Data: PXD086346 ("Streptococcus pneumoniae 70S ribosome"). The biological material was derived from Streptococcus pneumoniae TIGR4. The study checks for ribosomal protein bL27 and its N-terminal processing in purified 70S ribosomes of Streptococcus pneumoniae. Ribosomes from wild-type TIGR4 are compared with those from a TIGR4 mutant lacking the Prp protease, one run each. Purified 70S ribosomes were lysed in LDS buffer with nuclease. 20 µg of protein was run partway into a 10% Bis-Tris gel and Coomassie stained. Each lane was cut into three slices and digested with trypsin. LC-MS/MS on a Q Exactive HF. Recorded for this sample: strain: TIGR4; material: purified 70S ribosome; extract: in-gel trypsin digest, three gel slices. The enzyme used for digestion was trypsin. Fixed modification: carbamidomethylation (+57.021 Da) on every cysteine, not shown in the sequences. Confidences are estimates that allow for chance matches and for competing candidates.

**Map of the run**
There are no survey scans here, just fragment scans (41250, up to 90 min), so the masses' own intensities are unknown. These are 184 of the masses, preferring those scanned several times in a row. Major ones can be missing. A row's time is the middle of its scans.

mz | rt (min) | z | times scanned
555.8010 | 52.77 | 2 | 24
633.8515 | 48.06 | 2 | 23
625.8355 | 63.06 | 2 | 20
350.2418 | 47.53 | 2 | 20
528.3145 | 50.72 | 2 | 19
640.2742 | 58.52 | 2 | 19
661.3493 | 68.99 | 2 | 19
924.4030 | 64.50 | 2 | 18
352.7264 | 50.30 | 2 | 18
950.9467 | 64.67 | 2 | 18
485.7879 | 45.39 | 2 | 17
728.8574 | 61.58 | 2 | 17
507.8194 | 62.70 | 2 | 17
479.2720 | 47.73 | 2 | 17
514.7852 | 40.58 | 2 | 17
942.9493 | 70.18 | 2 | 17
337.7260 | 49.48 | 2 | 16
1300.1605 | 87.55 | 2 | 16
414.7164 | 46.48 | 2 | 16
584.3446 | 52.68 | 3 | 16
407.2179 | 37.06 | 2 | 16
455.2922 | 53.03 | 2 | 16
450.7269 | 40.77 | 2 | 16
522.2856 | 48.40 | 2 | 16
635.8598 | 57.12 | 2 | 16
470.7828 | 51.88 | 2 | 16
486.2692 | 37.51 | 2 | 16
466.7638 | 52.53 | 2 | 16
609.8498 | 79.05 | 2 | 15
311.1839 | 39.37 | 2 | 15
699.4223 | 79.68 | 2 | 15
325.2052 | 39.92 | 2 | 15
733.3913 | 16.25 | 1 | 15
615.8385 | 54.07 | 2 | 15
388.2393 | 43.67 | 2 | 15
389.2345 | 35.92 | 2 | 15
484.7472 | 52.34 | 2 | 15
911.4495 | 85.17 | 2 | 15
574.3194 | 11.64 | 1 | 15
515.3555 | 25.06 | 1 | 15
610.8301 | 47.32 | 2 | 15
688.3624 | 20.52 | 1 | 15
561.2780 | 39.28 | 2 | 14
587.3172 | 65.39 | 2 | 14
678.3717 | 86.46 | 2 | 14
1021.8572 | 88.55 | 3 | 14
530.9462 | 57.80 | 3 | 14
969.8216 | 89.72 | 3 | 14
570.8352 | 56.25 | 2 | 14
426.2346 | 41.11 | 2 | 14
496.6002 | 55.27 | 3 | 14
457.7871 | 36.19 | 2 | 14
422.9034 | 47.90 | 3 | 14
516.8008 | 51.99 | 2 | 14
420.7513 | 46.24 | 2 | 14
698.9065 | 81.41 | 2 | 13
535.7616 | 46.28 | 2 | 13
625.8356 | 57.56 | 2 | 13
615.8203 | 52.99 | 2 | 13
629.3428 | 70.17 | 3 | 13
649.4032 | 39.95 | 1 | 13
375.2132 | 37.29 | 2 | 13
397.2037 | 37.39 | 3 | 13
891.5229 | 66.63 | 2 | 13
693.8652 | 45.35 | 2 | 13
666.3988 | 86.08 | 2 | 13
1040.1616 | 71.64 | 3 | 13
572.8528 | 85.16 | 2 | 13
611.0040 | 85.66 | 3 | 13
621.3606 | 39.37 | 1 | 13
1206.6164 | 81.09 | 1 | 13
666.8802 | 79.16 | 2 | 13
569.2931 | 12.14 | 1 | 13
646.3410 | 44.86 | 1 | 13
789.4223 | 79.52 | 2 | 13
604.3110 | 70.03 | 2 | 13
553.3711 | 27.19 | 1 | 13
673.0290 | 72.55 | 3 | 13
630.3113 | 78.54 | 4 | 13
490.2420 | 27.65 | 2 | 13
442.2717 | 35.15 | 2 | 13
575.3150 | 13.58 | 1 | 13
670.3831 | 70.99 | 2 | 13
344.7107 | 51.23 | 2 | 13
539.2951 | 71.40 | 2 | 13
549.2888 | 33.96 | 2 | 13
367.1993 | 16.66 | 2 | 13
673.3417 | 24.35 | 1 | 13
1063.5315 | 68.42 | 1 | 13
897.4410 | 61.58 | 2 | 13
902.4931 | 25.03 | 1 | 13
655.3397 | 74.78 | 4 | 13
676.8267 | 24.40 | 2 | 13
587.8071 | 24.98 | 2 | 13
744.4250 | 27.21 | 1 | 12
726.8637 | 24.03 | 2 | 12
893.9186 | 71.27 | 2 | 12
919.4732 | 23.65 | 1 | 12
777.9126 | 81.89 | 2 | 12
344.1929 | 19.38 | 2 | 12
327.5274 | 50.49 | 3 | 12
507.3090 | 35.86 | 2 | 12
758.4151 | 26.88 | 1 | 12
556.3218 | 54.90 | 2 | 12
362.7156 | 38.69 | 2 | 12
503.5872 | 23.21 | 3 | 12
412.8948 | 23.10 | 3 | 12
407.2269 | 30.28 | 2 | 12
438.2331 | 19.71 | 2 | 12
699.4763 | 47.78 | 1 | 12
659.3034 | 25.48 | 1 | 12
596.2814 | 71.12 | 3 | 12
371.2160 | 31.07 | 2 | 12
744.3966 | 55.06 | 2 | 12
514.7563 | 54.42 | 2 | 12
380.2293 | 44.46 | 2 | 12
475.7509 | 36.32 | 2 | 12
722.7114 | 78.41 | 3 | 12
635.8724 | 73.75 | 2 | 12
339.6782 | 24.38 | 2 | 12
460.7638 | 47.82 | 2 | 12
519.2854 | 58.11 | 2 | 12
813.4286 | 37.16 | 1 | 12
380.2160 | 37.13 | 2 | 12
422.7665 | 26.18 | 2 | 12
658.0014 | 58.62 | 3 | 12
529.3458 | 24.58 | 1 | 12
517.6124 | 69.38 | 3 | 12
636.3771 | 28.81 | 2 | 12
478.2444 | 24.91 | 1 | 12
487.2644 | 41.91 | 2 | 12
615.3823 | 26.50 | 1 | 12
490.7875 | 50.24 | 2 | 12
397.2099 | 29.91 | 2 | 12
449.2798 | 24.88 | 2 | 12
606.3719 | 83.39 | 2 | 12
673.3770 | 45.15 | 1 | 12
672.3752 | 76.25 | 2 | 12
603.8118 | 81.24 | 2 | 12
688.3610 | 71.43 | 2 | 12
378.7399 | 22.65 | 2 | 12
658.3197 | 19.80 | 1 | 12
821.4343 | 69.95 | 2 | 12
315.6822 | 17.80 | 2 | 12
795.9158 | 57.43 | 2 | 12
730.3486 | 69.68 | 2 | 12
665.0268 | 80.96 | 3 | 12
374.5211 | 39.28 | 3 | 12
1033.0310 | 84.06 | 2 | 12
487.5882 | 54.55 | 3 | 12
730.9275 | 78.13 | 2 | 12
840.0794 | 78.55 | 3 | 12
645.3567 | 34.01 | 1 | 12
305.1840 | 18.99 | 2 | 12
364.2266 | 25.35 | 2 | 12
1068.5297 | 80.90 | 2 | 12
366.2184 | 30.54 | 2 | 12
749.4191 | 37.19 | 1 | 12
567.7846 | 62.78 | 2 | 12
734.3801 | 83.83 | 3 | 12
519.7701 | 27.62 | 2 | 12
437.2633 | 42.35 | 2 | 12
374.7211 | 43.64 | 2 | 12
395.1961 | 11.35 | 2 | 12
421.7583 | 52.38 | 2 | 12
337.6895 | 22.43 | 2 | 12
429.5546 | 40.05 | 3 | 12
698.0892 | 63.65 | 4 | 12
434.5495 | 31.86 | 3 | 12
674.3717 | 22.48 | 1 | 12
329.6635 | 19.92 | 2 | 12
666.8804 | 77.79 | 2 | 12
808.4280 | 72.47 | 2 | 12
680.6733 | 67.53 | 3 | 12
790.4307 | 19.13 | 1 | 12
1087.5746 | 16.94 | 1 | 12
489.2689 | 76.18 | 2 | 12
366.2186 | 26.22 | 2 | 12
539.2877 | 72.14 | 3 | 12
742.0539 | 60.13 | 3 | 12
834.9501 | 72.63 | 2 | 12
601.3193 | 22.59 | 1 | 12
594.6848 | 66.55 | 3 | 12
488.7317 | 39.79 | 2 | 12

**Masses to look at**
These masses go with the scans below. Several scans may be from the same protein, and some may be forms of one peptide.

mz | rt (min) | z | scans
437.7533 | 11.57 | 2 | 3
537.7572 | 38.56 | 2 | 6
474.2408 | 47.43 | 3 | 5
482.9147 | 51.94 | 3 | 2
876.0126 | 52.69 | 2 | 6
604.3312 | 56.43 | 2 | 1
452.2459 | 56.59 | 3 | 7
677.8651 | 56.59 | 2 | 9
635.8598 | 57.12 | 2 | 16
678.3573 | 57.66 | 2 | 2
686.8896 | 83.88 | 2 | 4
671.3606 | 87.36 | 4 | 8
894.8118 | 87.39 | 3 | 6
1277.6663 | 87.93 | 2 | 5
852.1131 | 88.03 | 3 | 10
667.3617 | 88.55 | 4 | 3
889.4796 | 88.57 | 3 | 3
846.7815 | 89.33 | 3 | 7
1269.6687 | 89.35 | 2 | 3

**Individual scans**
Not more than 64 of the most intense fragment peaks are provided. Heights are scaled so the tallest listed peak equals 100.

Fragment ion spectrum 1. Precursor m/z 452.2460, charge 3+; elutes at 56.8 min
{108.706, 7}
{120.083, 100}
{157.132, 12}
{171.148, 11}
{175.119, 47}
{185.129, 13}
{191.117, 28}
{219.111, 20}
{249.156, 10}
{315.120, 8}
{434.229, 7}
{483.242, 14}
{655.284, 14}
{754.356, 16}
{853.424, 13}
Best match: FAALVVVGDHNGR (confidence 99%)
Fragment matches:
ion	m/z
y1	175.119
y4	483.242
y6	655.284
y7	754.356
y8	853.424
b2	219.111
a2	191.117
int. AL-CO	157.132
int. AL	185.129
Imm-F	120.083

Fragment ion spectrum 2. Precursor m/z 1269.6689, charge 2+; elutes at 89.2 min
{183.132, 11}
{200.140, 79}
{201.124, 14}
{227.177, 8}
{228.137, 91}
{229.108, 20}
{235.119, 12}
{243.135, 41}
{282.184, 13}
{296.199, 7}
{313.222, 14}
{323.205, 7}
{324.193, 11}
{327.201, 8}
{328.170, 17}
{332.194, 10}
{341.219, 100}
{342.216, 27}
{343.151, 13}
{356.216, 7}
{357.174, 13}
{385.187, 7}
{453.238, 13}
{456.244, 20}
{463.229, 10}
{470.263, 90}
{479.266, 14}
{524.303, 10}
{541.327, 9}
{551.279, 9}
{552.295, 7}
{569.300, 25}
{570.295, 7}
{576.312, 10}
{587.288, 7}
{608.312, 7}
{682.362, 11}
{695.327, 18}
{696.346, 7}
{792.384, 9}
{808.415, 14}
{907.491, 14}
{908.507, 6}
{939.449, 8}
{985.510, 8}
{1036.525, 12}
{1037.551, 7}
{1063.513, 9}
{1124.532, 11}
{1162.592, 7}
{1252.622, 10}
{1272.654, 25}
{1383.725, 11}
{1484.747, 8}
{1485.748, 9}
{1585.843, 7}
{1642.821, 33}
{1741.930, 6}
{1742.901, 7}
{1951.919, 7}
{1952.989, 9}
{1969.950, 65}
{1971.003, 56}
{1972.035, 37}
Best match: NLIEVPMVGTTIPHEVLSEFGGAK (confidence 99%)
Fragment matches:
ion	m/z
y4	332.194
y5	479.266
y6	608.312
y7	695.327
y8	808.415
y9	907.491
y10	1036.525
y13	1383.725
y14	1484.747
y15	1585.843
y16	1642.821
y17	1741.930
y19++	985.510
b2	228.137
b3	341.219
b4	470.263
y2-NH3	201.124
y12-H2O	1252.622
y19-NH3	1952.989
b3-H2O	323.205
b3-NH3	324.193
b4-NH3	453.238
b5-NH3	552.295
b10-NH3	1037.551
b14-NH3	1485.748
a2	200.140
a3	313.222
int. LI	227.177
int. PH	235.119
int. IE	243.135
int. VPM	328.170
int. LIE	356.216
int. PHEV	463.229
int. PHEVL	576.312
int. PMVGTT	587.288

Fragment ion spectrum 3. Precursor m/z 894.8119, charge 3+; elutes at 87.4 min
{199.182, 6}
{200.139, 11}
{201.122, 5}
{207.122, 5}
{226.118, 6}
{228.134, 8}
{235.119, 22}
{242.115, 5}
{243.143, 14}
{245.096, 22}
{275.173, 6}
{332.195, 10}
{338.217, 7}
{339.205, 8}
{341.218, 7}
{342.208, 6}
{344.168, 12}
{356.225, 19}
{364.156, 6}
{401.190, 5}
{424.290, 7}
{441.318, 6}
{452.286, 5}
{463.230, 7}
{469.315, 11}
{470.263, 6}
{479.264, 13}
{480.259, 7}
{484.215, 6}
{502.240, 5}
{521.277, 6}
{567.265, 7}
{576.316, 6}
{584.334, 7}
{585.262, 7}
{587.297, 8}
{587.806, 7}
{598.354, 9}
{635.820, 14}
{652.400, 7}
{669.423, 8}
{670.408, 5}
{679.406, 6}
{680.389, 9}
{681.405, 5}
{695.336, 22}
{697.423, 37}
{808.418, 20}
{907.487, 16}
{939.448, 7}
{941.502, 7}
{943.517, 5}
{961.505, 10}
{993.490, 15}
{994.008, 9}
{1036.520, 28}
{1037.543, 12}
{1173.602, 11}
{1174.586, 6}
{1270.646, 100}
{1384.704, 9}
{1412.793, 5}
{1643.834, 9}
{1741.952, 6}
Relative to scan 2, the neutral mass is about 144.09 Da heavier. Recurring here: scan 2's y4, y5, y7, y8, y9 and y10.
Best match: KNLIEVPM[+15.9949]VGTTIPHEVLSEFGGAK (confidence 99%)
Fragment matches:
ion	m/z
y3	275.173
y4	332.195
y5	479.264
y7	695.336
y8	808.418
y9	907.487
y10	1036.520
y11	1173.602
y11++	587.297
y12	1270.646
y12++	635.820
y19++	993.490
b2	243.143
b3	356.225
b4	469.315
b5	598.354
b6	697.423
b8	941.502
b13	1412.793
y2-H2O	200.139
y2-NH3	201.122
y19-CH4SO++	961.505
b2-NH3	226.118
b3-H2O	338.217
b3-NH3	339.205
b4-NH3	452.286
b6-H2O	679.406
b6-NH3	680.389
a4	441.318
int. PH-CO	207.122
int. NL	228.134
int. PH	235.119
int. PM[+15.9949]	245.096
int. NLI	341.218
int. PHEV	463.230
int. NLIE	470.263
int. PHEVL	576.316

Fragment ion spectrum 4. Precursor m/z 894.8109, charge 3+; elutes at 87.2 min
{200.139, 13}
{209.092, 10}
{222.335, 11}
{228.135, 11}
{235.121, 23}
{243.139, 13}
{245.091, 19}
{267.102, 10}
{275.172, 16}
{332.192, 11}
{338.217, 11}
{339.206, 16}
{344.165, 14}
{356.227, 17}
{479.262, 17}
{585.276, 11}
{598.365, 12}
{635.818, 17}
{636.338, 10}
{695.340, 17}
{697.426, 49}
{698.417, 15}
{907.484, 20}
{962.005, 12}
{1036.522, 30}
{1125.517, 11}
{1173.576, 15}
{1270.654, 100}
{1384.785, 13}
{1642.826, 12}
Same precursor as scan 3 and at about the same time. The peaks in common include that scan's y4, y5, y7, y9, y10, y11, y12 and y12++.
Best match: KNLIEVPM[+15.9949]VGTTIPHEVLSEFGGAK (confidence 99%)
Fragment matches:
ion	m/z
y3	275.172
y4	332.192
y5	479.262
y7	695.340
y9	907.484
y10	1036.522
y11	1173.576
y12	1270.654
y12++	635.818
y16	1642.826
b3	356.227
b5	598.365
b6	697.426
y2-H2O	200.139
b3-H2O	338.217
b3-NH3	339.206
int. NL	228.135
int. VPM[+15.9949]	344.165

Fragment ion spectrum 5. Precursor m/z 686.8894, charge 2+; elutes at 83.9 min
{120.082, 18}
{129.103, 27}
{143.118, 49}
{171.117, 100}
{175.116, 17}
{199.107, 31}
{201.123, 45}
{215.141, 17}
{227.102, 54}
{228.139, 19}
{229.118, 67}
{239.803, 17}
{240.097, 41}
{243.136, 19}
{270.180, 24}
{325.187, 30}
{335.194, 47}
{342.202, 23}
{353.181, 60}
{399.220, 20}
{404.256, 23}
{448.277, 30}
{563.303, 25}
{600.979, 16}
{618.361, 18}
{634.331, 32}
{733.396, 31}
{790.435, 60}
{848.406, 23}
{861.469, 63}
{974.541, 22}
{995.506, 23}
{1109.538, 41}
Best match: AVVELAGVADITSK (confidence 99%)
Fragment matches:
ion	m/z
y3	335.194
y4	448.277
y5	563.303
y6	634.331
y7	733.396
y8	790.435
y9	861.469
y10	974.541
b3	270.180
b4	399.220
y1-H2O	129.103
a2	143.118
int. VEL	342.202

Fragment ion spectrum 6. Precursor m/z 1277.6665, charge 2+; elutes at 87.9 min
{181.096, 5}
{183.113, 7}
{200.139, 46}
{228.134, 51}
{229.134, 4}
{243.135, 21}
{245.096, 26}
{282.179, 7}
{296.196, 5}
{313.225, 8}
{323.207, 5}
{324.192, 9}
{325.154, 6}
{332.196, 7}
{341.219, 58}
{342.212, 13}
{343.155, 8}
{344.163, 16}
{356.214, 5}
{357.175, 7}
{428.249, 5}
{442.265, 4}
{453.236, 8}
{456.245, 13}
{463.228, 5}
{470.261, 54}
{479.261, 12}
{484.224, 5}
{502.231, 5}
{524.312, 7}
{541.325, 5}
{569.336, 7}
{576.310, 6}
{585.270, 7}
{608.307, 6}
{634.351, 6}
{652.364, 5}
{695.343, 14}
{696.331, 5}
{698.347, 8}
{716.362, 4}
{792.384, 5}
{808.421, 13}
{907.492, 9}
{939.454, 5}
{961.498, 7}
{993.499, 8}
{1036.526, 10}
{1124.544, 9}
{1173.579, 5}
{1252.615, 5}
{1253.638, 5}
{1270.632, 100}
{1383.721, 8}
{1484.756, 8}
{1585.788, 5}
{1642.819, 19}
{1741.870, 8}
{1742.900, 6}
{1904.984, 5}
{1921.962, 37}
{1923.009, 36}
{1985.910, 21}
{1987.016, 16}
Compared with scan 2, this peptide measures about 16.00 Da heavier. Recurring here: scan 2's y6, y7, y8, y9, y10, y13, y14 and y16. Moved by the same mass, divided by the ion's charge: that scan's y19++ to 993.499.
Best match: NLIEVPM[+15.9949]VGTTIPHEVLSEFGGAK (confidence 99%)
Fragment matches:
ion	m/z
y4	332.196
y5	479.261
y6	608.307
y7	695.343
y8	808.421
y9	907.492
y10	1036.526
y11	1173.579
y12	1270.632
y13	1383.721
y14	1484.756
y16	1642.819
y19++	993.499
b2	228.134
b3	341.219
b4	470.261
b5	569.336
y12-H2O	1252.615
y12-NH3	1253.638
b3-H2O	323.207
b3-NH3	324.192
b4-NH3	453.236
a2	200.139
a3	313.225
a4	442.265
int. IE	243.135
int. PM[+15.9949]	245.096
int. VPM[+15.9949]	344.163
int. PHEV	463.228
int. PM[+15.9949]VGT	502.231
int. PHEVL	576.310

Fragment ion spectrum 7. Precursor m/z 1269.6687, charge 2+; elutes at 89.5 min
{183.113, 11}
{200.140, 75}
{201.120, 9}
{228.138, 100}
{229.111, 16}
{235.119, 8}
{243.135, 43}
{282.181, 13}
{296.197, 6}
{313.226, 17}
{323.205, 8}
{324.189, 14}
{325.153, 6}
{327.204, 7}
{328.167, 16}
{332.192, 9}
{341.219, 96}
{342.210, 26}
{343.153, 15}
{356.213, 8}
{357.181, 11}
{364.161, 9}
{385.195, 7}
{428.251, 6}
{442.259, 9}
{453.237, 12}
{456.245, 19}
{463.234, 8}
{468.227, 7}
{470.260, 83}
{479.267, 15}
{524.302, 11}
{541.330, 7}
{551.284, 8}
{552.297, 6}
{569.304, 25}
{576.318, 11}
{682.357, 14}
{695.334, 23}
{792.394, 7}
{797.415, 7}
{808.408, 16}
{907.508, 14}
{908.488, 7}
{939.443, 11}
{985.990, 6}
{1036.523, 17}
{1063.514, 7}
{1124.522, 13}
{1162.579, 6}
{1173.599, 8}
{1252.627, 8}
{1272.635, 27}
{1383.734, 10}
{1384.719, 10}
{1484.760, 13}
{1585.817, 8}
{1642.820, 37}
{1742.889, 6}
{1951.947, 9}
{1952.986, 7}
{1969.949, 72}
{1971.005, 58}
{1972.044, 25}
The same precursor as scan 2 and at about the same time. The peaks in common include scan 2's y5, y7, y8, y10, y13, y14, y15 and y16.
Best match: NLIEVPMVGTTIPHEVLSEFGGAK (confidence 99%)
Fragment matches:
ion	m/z
y4	332.192
y5	479.267
y7	695.334
y8	808.408
y10	1036.523
y11	1173.599
y13	1383.734
y14	1484.760
y15	1585.817
y16	1642.820
b2	228.138
b3	341.219
b4	470.260
b7	797.415
y2-NH3	201.120
y12-H2O	1252.627
y19-NH3	1952.986
b3-H2O	323.205
b3-NH3	324.189
b4-NH3	453.237
b5-NH3	552.297
a2	200.140
a3	313.226
int. PH	235.119
int. IE	243.135
int. VPM	328.167
int. PHE	364.161

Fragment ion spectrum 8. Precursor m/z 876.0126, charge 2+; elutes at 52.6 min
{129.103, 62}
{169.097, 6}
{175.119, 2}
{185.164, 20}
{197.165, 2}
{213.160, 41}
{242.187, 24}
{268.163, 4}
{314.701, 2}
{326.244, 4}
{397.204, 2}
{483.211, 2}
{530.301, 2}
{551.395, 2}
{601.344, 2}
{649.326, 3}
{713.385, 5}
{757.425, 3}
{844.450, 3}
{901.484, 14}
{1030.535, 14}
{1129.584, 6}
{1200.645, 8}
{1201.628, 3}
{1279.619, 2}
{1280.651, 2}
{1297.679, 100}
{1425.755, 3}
Best match: VLLKPAVEGSGVAAGGAVR (confidence 99%)
Fragment matches:
ion	m/z
y1	175.119
y6	530.301
y7	601.344
y9	757.425
y10	844.450
y11	901.484
y12	1030.535
y13	1129.584
y14	1200.645
y15	1297.679
y16	1425.755
y16++	713.385
b2	213.160
b3	326.244
b5	551.395
y15-NH3	1280.651
a2	185.164
int. PA	169.097
int. LK	242.187
int. PAV	268.163

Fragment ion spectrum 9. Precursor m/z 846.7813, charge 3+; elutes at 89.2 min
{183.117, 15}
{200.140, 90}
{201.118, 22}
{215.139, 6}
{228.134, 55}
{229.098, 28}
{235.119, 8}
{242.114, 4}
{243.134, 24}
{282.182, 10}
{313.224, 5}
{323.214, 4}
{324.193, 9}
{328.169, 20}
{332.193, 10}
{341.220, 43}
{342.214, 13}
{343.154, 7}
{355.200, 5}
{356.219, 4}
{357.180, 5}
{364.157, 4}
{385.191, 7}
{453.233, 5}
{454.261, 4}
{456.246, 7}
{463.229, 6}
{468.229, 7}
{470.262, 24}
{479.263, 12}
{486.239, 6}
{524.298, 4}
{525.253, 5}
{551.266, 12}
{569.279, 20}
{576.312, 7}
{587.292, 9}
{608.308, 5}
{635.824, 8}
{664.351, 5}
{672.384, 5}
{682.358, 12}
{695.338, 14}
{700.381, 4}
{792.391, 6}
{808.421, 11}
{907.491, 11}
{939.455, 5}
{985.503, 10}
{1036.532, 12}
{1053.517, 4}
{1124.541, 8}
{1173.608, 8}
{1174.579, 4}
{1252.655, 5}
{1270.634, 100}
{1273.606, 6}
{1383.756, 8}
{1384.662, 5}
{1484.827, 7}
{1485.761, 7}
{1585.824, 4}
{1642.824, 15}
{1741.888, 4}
Same neutral mass as scan 7, in a different charge state and at about the same time. The peaks in common include that scan's y4, y5, y7, y8, y10, y11, y15 and y16.
Best match: NLIEVPMVGTTIPHEVLSEFGGAK (confidence 99%)
Fragment matches:
ion	m/z
y4	332.193
y5	479.263
y6	608.308
y7	695.338
y8	808.421
y9	907.491
y10	1036.532
y11	1173.608
y11++	587.292
y12	1270.634
y12++	635.824
y15	1585.824
y16	1642.824
y17	1741.888
y19++	985.503
b2	228.134
b3	341.220
b4	470.262
y12-H2O	1252.655
b3-H2O	323.214
b3-NH3	324.193
b4-NH3	453.233
b14-NH3	1485.761
a2	200.140
a3	313.224
int. TI	215.139
int. PH	235.119
int. IE	243.134
int. VPM	328.169
int. LIE	356.219
int. PMVG	385.191
int. PHEV	463.229
int. PMVGT	486.239
int. PHEVL	576.312

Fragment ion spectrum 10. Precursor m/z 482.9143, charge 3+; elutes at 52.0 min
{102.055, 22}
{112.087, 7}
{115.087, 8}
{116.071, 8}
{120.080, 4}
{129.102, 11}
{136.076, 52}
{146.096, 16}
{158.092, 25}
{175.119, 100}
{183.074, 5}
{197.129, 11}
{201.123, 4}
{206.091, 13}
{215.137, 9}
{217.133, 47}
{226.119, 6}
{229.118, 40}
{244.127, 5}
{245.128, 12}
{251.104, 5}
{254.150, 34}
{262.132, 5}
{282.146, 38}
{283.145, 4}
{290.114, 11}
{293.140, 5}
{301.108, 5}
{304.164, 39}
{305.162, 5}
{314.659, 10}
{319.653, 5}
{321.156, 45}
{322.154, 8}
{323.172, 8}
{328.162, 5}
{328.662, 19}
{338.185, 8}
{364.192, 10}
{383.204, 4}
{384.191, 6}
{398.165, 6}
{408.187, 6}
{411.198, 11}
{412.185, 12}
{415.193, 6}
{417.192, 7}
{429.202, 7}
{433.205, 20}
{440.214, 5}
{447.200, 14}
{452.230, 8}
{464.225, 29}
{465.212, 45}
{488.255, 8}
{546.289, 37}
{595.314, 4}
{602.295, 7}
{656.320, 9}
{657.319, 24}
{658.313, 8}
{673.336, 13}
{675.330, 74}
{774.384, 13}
Best match: [+26.0157]-AFKDNAVELEER (confidence 85%)
Fragment matches:
ion	m/z
y1	175.119
y2	304.164
y3	433.205
y4	546.289
y5	675.330
b2	245.128
b4	488.255
b5	602.295
b6	673.336
y1-NH3	158.092
y3-H2O	415.193
y5-H2O	657.319
y5-NH3	658.313
b5-NH3++	293.140
b6-H2O++	328.162
b6-NH3++	328.662
a2	217.133
int. VE-CO	201.123
int. VE	229.118
Imm-E	102.055
Imm-R-NH3	112.087
Imm-F	120.080

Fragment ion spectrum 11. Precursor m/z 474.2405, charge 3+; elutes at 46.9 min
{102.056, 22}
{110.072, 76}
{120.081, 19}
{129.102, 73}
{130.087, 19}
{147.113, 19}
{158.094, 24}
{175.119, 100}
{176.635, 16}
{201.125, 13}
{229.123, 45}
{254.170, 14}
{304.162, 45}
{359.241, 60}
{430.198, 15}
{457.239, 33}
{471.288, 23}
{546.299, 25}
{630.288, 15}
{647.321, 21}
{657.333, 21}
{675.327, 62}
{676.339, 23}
Relative to scan 10, the neutral mass is about 26.02 Da lighter. The peaks in common include that scan's y1, y2, y4 and y5. Shifted by that mass: scan 10's b6 to 647.321.
Best match: AFKDNAVELEER (confidence 90%)
Fragment matches:
ion	m/z
y1	175.119
y2	304.162
y4	546.299
y5	675.327
b6	647.321
y1-NH3	158.094
y5-H2O	657.333
b6-NH3	630.288
Imm-E	102.056
Imm-F	120.081

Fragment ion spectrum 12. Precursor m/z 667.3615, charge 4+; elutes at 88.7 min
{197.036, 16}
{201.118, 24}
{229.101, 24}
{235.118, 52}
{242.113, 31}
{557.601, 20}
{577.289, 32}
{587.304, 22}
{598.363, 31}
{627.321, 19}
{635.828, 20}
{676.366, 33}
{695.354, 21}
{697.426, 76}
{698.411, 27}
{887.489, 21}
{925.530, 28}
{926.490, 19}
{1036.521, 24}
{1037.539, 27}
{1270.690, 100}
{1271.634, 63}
Compared with scan 4, the neutral mass is about 15.99 Da lighter. The peaks in common include that scan's b5, b6, y7, y10 and y12++.
Best match: KNLIEVPMVGTTIPHEVLSEFGGAK (confidence 90%)
Fragment matches:
ion	m/z
y7	695.354
y10	1036.521
y11++	587.304
y12++	635.828
b5	598.363
b6	697.426
b8	925.530
y12-NH3++	627.321

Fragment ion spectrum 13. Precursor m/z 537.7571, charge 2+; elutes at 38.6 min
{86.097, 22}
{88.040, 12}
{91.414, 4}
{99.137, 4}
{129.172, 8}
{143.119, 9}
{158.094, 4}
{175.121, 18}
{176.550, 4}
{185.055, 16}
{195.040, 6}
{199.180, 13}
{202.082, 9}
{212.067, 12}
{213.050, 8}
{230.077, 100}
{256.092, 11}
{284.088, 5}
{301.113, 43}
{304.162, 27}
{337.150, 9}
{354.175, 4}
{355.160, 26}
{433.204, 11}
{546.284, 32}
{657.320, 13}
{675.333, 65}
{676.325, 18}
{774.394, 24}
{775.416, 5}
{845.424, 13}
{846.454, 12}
Compared with scan 11, the neutral mass is about 346.20 Da lighter. Shared peaks include that scan's y1, y2 and y5. Moved by the same mass: that scan's b6 to 301.113 (b3 here).
Best match: DNAVELEER (confidence 99%)
Fragment matches:
ion	m/z
y1	175.121
y2	304.162
y3	433.204
y4	546.284
y5	675.333
y6	774.394
y7	845.424
b2	230.077
b3	301.113
y1-NH3	158.094
y5-H2O	657.320
b2-H2O	212.067
b2-NH3	213.050
b3-NH3	284.088
a1	88.040
a2	202.082
Imm-L/I	86.097

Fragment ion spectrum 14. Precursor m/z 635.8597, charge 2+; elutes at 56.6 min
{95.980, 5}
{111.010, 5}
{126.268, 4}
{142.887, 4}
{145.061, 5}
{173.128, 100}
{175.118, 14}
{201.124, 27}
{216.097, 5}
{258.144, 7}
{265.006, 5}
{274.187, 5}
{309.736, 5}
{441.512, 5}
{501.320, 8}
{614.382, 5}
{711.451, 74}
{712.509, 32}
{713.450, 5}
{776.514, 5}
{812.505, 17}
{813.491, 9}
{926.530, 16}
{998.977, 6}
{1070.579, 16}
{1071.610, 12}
Best match: SLGSNTPINIVR (confidence 99%)
Fragment matches:
ion	m/z
y1	175.118
y2	274.187
y4	501.320
y6	711.451
y7	812.505
y8	926.530
y10	1070.579
b2	201.124
b3	258.144
a2	173.128
int. GS	145.061
int. NT	216.097

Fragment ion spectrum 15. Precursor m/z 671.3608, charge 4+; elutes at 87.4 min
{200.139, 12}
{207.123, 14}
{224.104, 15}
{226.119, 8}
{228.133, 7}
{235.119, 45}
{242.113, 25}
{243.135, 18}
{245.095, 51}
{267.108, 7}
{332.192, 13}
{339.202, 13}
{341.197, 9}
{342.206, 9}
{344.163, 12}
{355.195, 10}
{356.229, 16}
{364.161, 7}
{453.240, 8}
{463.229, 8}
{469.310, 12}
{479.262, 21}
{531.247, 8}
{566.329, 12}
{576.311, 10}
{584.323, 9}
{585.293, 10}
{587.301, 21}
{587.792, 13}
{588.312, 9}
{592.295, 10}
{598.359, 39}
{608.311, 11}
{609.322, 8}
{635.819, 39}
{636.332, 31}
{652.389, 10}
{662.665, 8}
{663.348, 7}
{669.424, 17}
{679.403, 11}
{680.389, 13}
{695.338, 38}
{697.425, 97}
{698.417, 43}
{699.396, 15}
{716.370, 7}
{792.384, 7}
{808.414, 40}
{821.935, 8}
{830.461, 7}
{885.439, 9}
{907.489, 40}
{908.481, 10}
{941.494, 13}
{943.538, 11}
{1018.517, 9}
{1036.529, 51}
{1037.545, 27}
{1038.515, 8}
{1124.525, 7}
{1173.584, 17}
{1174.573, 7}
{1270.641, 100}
Same neutral mass as scan 3, in a different charge state and at about the same time. Recurring here: that scan's y7, y8, y9, y10, y11, y11++, y12 and y12++.
Best match: KNLIEVPM[+15.9949]VGTTIPHEVLSEFGGAK (confidence 99%)
Fragment matches:
ion	m/z
y4	332.192
y5	479.262
y6	608.311
y7	695.338
y8	808.414
y9	907.489
y10	1036.529
y11	1173.584
y11++	587.301
y12	1270.641
y12++	635.819
y16++	821.935
y19+++	662.665
b3	356.229
b4	469.310
b5	598.359
b6	697.425
y2-H2O	200.139
y10-H2O	1018.517
b2-NH3	226.119
b3-NH3	339.202
b6-H2O	679.403
b6-NH3	680.389
int. PH-CO	207.123
int. NL	228.133
int. PH	235.119
int. IE	243.135
int. PM[+15.9949]	245.095
int. HE	267.108
int. VPM[+15.9949]	344.163
int. PHE	364.161
int. PHEV	463.229
int. PHEVL	576.311
int. PHEVLS	663.348

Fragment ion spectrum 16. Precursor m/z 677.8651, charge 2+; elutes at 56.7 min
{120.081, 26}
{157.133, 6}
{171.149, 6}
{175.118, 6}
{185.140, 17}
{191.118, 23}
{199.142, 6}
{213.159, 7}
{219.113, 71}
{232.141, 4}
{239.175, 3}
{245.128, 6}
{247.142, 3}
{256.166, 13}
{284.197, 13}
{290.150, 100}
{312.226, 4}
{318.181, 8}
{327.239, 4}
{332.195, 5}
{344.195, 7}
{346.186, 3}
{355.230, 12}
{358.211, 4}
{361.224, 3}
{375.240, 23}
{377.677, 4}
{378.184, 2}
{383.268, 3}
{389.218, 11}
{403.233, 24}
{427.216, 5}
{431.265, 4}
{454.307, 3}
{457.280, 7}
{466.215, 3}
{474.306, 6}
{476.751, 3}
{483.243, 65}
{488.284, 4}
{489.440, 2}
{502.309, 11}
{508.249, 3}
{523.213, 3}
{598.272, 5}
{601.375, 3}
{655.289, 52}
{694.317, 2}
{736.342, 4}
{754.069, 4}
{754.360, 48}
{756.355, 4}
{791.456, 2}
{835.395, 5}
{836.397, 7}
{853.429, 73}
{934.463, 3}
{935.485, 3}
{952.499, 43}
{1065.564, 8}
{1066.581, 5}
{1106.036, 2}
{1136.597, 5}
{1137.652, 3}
The same neutral mass as scan 1, at another charge and at about the same time. Recurring here: scan 1's b2, y1, y4, y6, y7 and y8.
Best match: FAALVVVGDHNGR (confidence 99%)
Fragment matches:
ion	m/z
y1	175.118
y2	232.141
y3	346.186
y4	483.243
y5	598.272
y6	655.289
y7	754.360
y7++	377.677
y8	853.429
y8++	427.216
y9	952.499
y9++	476.751
y10	1065.564
y11	1136.597
b2	219.113
b3	290.150
b4	403.233
b5	502.309
b6	601.375
y4-NH3	466.215
y7-H2O	736.342
y8-NH3	836.397
y9-NH3	935.485
a2	191.118
a4	375.240
a5	474.306
int. VV-CO	171.149
int. VV	199.142
int. LV	213.159
int. AAL	256.166
int. ALV	284.197
int. LVV	312.226
int. ALVV	383.268
Imm-F	120.081

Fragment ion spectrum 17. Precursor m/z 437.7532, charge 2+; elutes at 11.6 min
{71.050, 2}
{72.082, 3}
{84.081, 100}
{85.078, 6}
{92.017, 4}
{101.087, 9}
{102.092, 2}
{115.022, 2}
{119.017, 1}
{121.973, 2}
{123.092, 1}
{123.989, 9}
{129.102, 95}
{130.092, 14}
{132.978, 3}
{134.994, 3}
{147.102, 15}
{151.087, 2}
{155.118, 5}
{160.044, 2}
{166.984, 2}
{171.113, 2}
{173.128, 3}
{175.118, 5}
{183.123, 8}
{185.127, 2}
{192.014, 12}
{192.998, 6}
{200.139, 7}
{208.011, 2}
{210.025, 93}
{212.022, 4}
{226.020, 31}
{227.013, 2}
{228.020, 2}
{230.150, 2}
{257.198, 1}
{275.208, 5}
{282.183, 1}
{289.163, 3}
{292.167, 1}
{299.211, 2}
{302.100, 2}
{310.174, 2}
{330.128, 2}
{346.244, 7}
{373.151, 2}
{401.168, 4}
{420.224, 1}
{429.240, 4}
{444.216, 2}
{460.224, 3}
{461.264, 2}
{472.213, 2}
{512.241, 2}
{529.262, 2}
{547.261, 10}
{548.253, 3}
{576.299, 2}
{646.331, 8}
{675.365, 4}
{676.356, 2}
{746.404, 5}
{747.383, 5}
Best match: KAVDDAKK (confidence 90%)
Fragment matches:
ion	m/z
y2	275.208
y3	346.244
y4	461.264
y5	576.299
y6	675.365
y7	746.404
b2	200.139
b3	299.211
b5	529.262
y1-H2O	129.102
y2-H2O	257.198
b3-NH3	282.183
b5-NH3	512.241
parent-NH3++	429.240
Imm-V	72.082
Imm-K-NH3	84.081

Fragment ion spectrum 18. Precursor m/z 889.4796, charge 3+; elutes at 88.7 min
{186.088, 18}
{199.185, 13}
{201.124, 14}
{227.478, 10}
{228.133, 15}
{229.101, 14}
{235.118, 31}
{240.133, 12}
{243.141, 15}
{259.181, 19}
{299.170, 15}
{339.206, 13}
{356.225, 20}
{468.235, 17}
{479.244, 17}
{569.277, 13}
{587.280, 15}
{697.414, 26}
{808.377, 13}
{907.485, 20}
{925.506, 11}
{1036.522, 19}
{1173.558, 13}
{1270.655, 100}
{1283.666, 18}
Compared with scan 4, the neutral mass is about 15.99 Da lighter. Shared peaks include scan 4's b3, b6, y9, y10, y11 and y12.
Best match: KNLIEVPMVGTTIPHEVLSEFGGAK (confidence 90%)
Fragment matches:
ion	m/z
y5++	240.133
y9	907.485
y10	1036.522
y11	1173.558
y12	1270.655
b2	243.141
b3	356.225
b6	697.414
b8	925.506
b12	1283.666
y2-NH3	201.124
b3-NH3	339.206
int. NL	228.133
int. PH	235.118
int. PMVGTT	587.280

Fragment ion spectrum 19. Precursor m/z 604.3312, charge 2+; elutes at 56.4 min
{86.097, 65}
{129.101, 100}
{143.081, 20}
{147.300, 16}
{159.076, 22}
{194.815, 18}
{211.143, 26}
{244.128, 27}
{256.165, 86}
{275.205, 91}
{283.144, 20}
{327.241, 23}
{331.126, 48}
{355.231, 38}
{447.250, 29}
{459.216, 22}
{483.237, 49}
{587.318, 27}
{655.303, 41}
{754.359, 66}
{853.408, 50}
Against scan 16, this peptide measures about 147.07 Da lighter. Recurring here: that scan's y4, y6 and y7. Moved by the same mass: scan 16's b3 to 143.081 (b2 here), b4 to 256.165 (b3 here).
Best match: AALVVVGDHNGR (confidence 99%)
Fragment matches:
ion	m/z
y4	483.237
y6	655.303
y7	754.359
b2	143.081
b3	256.165
b4	355.231
a4	327.241
Imm-L/I	86.097

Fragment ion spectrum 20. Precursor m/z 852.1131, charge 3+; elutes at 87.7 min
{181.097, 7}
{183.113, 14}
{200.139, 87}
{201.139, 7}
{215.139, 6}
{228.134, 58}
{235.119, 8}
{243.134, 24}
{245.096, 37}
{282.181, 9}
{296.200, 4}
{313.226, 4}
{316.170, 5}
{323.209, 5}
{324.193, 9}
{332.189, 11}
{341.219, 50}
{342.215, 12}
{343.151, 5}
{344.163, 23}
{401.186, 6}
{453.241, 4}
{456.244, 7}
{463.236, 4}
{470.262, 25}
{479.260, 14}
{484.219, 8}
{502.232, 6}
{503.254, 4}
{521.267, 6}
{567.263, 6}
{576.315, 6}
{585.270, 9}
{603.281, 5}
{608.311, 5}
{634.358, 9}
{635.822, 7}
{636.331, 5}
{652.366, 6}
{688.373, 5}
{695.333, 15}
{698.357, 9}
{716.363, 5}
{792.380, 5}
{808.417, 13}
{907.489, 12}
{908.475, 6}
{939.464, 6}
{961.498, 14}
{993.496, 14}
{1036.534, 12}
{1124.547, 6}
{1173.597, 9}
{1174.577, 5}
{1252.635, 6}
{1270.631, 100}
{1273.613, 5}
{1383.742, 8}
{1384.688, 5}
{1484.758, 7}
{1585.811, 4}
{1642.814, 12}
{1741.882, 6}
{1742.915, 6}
Same neutral mass as scan 6, in a different charge state and at about the same time. Recurring here: that scan's y9, y10, y11, y12, y13, y14, y16 and y19++.
Best match: NLIEVPM[+15.9949]VGTTIPHEVLSEFGGAK (confidence 99%)
Fragment matches:
ion	m/z
y4	332.189
y5	479.260
y6	608.311
y7	695.333
y8	808.417
y9	907.489
y10	1036.534
y11	1173.597
y12	1270.631
y12++	635.822
y13	1383.742
y14	1484.758
y15	1585.811
y16	1642.814
y17	1741.882
y19++	993.496
b2	228.134
b3	341.219
b4	470.262
y12-H2O	1252.635
y19-CH4SO++	961.498
b3-H2O	323.209
b3-NH3	324.193
b4-NH3	453.241
a2	200.139
a3	313.226
int. TI	215.139
int. PH	235.119
int. IE	243.134
int. PM[+15.9949]	245.096
int. VPM[+15.9949]	344.163
int. PM[+15.9949]VG	401.186
int. PM[+15.9949]VGT	502.232
int. PHEVL	576.315
int. PM[+15.9949]VGTT	603.281

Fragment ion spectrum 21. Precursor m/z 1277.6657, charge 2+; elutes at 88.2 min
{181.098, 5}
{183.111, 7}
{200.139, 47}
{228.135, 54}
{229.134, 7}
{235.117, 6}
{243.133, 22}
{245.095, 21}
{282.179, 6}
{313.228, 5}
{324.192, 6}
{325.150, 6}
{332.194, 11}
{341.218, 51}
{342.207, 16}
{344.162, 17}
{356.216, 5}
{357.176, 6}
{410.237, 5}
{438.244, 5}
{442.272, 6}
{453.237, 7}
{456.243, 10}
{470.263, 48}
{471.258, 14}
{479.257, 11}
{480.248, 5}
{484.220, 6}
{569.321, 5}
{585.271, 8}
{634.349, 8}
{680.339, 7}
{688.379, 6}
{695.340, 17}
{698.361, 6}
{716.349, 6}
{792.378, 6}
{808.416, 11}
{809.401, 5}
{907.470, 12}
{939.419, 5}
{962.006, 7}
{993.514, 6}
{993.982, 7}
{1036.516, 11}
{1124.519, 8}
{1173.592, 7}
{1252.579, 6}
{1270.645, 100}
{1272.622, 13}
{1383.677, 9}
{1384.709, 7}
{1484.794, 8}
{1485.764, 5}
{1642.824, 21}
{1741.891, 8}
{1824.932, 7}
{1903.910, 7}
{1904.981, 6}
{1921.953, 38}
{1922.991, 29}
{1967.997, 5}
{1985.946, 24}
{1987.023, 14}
Same neutral mass as scan 20, at another charge and at about the same time. Shared peaks include that scan's y7, y8, y10, y11, y12, y16, y17 and y19++.
Best match: NLIEVPM[+15.9949]VGTTIPHEVLSEFGGAK (confidence 99%)
Fragment matches:
ion	m/z
y4	332.194
y5	479.257
y7	695.340
y8	808.416
y10	1036.516
y11	1173.592
y12	1270.645
y14	1484.794
y16	1642.824
y17	1741.891
y19++	993.514
b2	228.135
b3	341.218
b4	470.263
b5	569.321
y19-H2O	1967.997
b3-NH3	324.192
b4-NH3	453.237
a2	200.139
a3	313.228
int. IE	243.133
int. PM[+15.9949]	245.095
int. VPM[+15.9949]	344.162
int. LIE	356.216

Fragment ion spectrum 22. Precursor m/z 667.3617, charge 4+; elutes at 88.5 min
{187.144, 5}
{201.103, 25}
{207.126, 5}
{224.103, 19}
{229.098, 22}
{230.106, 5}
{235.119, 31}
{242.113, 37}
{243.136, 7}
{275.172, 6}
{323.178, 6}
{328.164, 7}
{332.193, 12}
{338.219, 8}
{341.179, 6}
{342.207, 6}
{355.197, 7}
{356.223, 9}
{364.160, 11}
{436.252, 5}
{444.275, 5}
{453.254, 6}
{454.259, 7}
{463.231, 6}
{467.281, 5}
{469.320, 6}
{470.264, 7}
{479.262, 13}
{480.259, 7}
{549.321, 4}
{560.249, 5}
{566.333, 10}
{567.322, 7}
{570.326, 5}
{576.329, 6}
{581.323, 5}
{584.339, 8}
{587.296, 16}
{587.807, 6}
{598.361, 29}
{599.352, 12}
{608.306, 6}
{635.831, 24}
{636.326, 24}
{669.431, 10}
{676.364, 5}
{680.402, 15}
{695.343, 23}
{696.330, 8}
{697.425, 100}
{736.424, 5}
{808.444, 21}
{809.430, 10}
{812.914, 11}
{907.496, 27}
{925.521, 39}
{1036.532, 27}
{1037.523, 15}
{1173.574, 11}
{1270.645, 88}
Same neutral mass as scan 18, at another charge and at about the same time. Recurring here: that scan's b3, b6, b8, y9, y10, y11 and y12.
Best match: KNLIEVPMVGTTIPHEVLSEFGGAK (confidence 99%)
Fragment matches:
ion	m/z
y3	275.172
y4	332.193
y5	479.262
y6	608.306
y7	695.343
y9	907.496
y10	1036.532
y11	1173.574
y11++	587.296
y12	1270.645
y12++	635.831
b3	356.223
b4	469.320
b5	598.361
b6	697.425
b8	925.521
y16-H2O++	812.914
b3-H2O	338.219
b5-NH3	581.323
b6-NH3	680.402
b8-H2O++	454.259
a6	669.431
int. PH-CO	207.126
int. PH	235.119
int. IE	243.136
int. PHE	364.160
int. PHEV	463.231
int. NLIE	470.264

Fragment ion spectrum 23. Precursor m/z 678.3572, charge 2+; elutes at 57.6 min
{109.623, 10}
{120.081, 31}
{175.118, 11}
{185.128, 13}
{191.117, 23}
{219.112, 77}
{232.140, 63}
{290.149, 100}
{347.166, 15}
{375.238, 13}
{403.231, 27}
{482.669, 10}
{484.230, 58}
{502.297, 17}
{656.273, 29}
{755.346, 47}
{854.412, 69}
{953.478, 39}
Compared with scan 1, this peptide measures about 0.98 Da heavier. Recurring here: scan 1's b2 and y1. Shifted by that mass: that scan's y4 to 484.230, y6 to 656.273, y7 to 755.346, y8 to 854.412.
Best match: FAALVVVGDHN[+0.9840]GR (confidence 99%)
Fragment matches:
ion	m/z
y1	175.118
y2	232.140
y3	347.166
y4	484.230
y6	656.273
y7	755.346
y8	854.412
y9	953.478
b2	219.112
b3	290.149
b4	403.231
b5	502.297
a2	191.117
a4	375.238
int. AL	185.128
Imm-F	120.081

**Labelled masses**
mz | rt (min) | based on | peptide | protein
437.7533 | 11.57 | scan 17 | KAVDDAKK | rpsE
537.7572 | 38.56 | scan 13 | DNAVELEER | rpsE
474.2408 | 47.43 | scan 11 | AFKDNAVELEER | rpsE
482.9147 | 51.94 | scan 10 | [+26.0157]-AFKDNAVELEER | rpsE
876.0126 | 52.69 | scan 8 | VLLKPAVEGSGVAAGGAVR | rpsE
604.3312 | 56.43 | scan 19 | AALVVVGDHNGR | rpsE
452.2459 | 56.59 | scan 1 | FAALVVVGDHNGR | rpsE
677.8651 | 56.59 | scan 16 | FAALVVVGDHNGR | rpsE
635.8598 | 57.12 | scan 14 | SLGSNTPINIVR | rpsE
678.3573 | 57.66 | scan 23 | FAALVVVGDHN[+0.9840]GR | rpsE
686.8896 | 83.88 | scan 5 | AVVELAGVADITSK | rpsE
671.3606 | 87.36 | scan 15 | KNLIEVPM[+15.9949]VGTTIPHEVLSEFGGAK | rpsE
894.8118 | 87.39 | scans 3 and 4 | KNLIEVPM[+15.9949]VGTTIPHEVLSEFGGAK | rpsE
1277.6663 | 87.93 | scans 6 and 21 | NLIEVPM[+15.9949]VGTTIPHEVLSEFGGAK | rpsE
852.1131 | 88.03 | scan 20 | NLIEVPM[+15.9949]VGTTIPHEVLSEFGGAK | rpsE
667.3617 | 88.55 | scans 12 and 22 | KNLIEVPMVGTTIPHEVLSEFGGAK | rpsE
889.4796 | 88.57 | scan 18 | KNLIEVPMVGTTIPHEVLSEFGGAK | rpsE
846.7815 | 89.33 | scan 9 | NLIEVPMVGTTIPHEVLSEFGGAK | rpsE
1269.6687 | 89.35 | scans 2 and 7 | NLIEVPMVGTTIPHEVLSEFGGAK | rpsE

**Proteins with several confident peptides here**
- Scans 1, 2, 3, 4, 5, 6, 7, 8, 9, 10, 11, 12, 13, 14, 15, 16, 17, 18, 19, 20, 21, 22 and 23: 10 peptides of Small ribosomal subunit protein uS5 (rpsE, P66581). These scans cover residues 2-13, 32-44 and 61-137 of its 164 residues.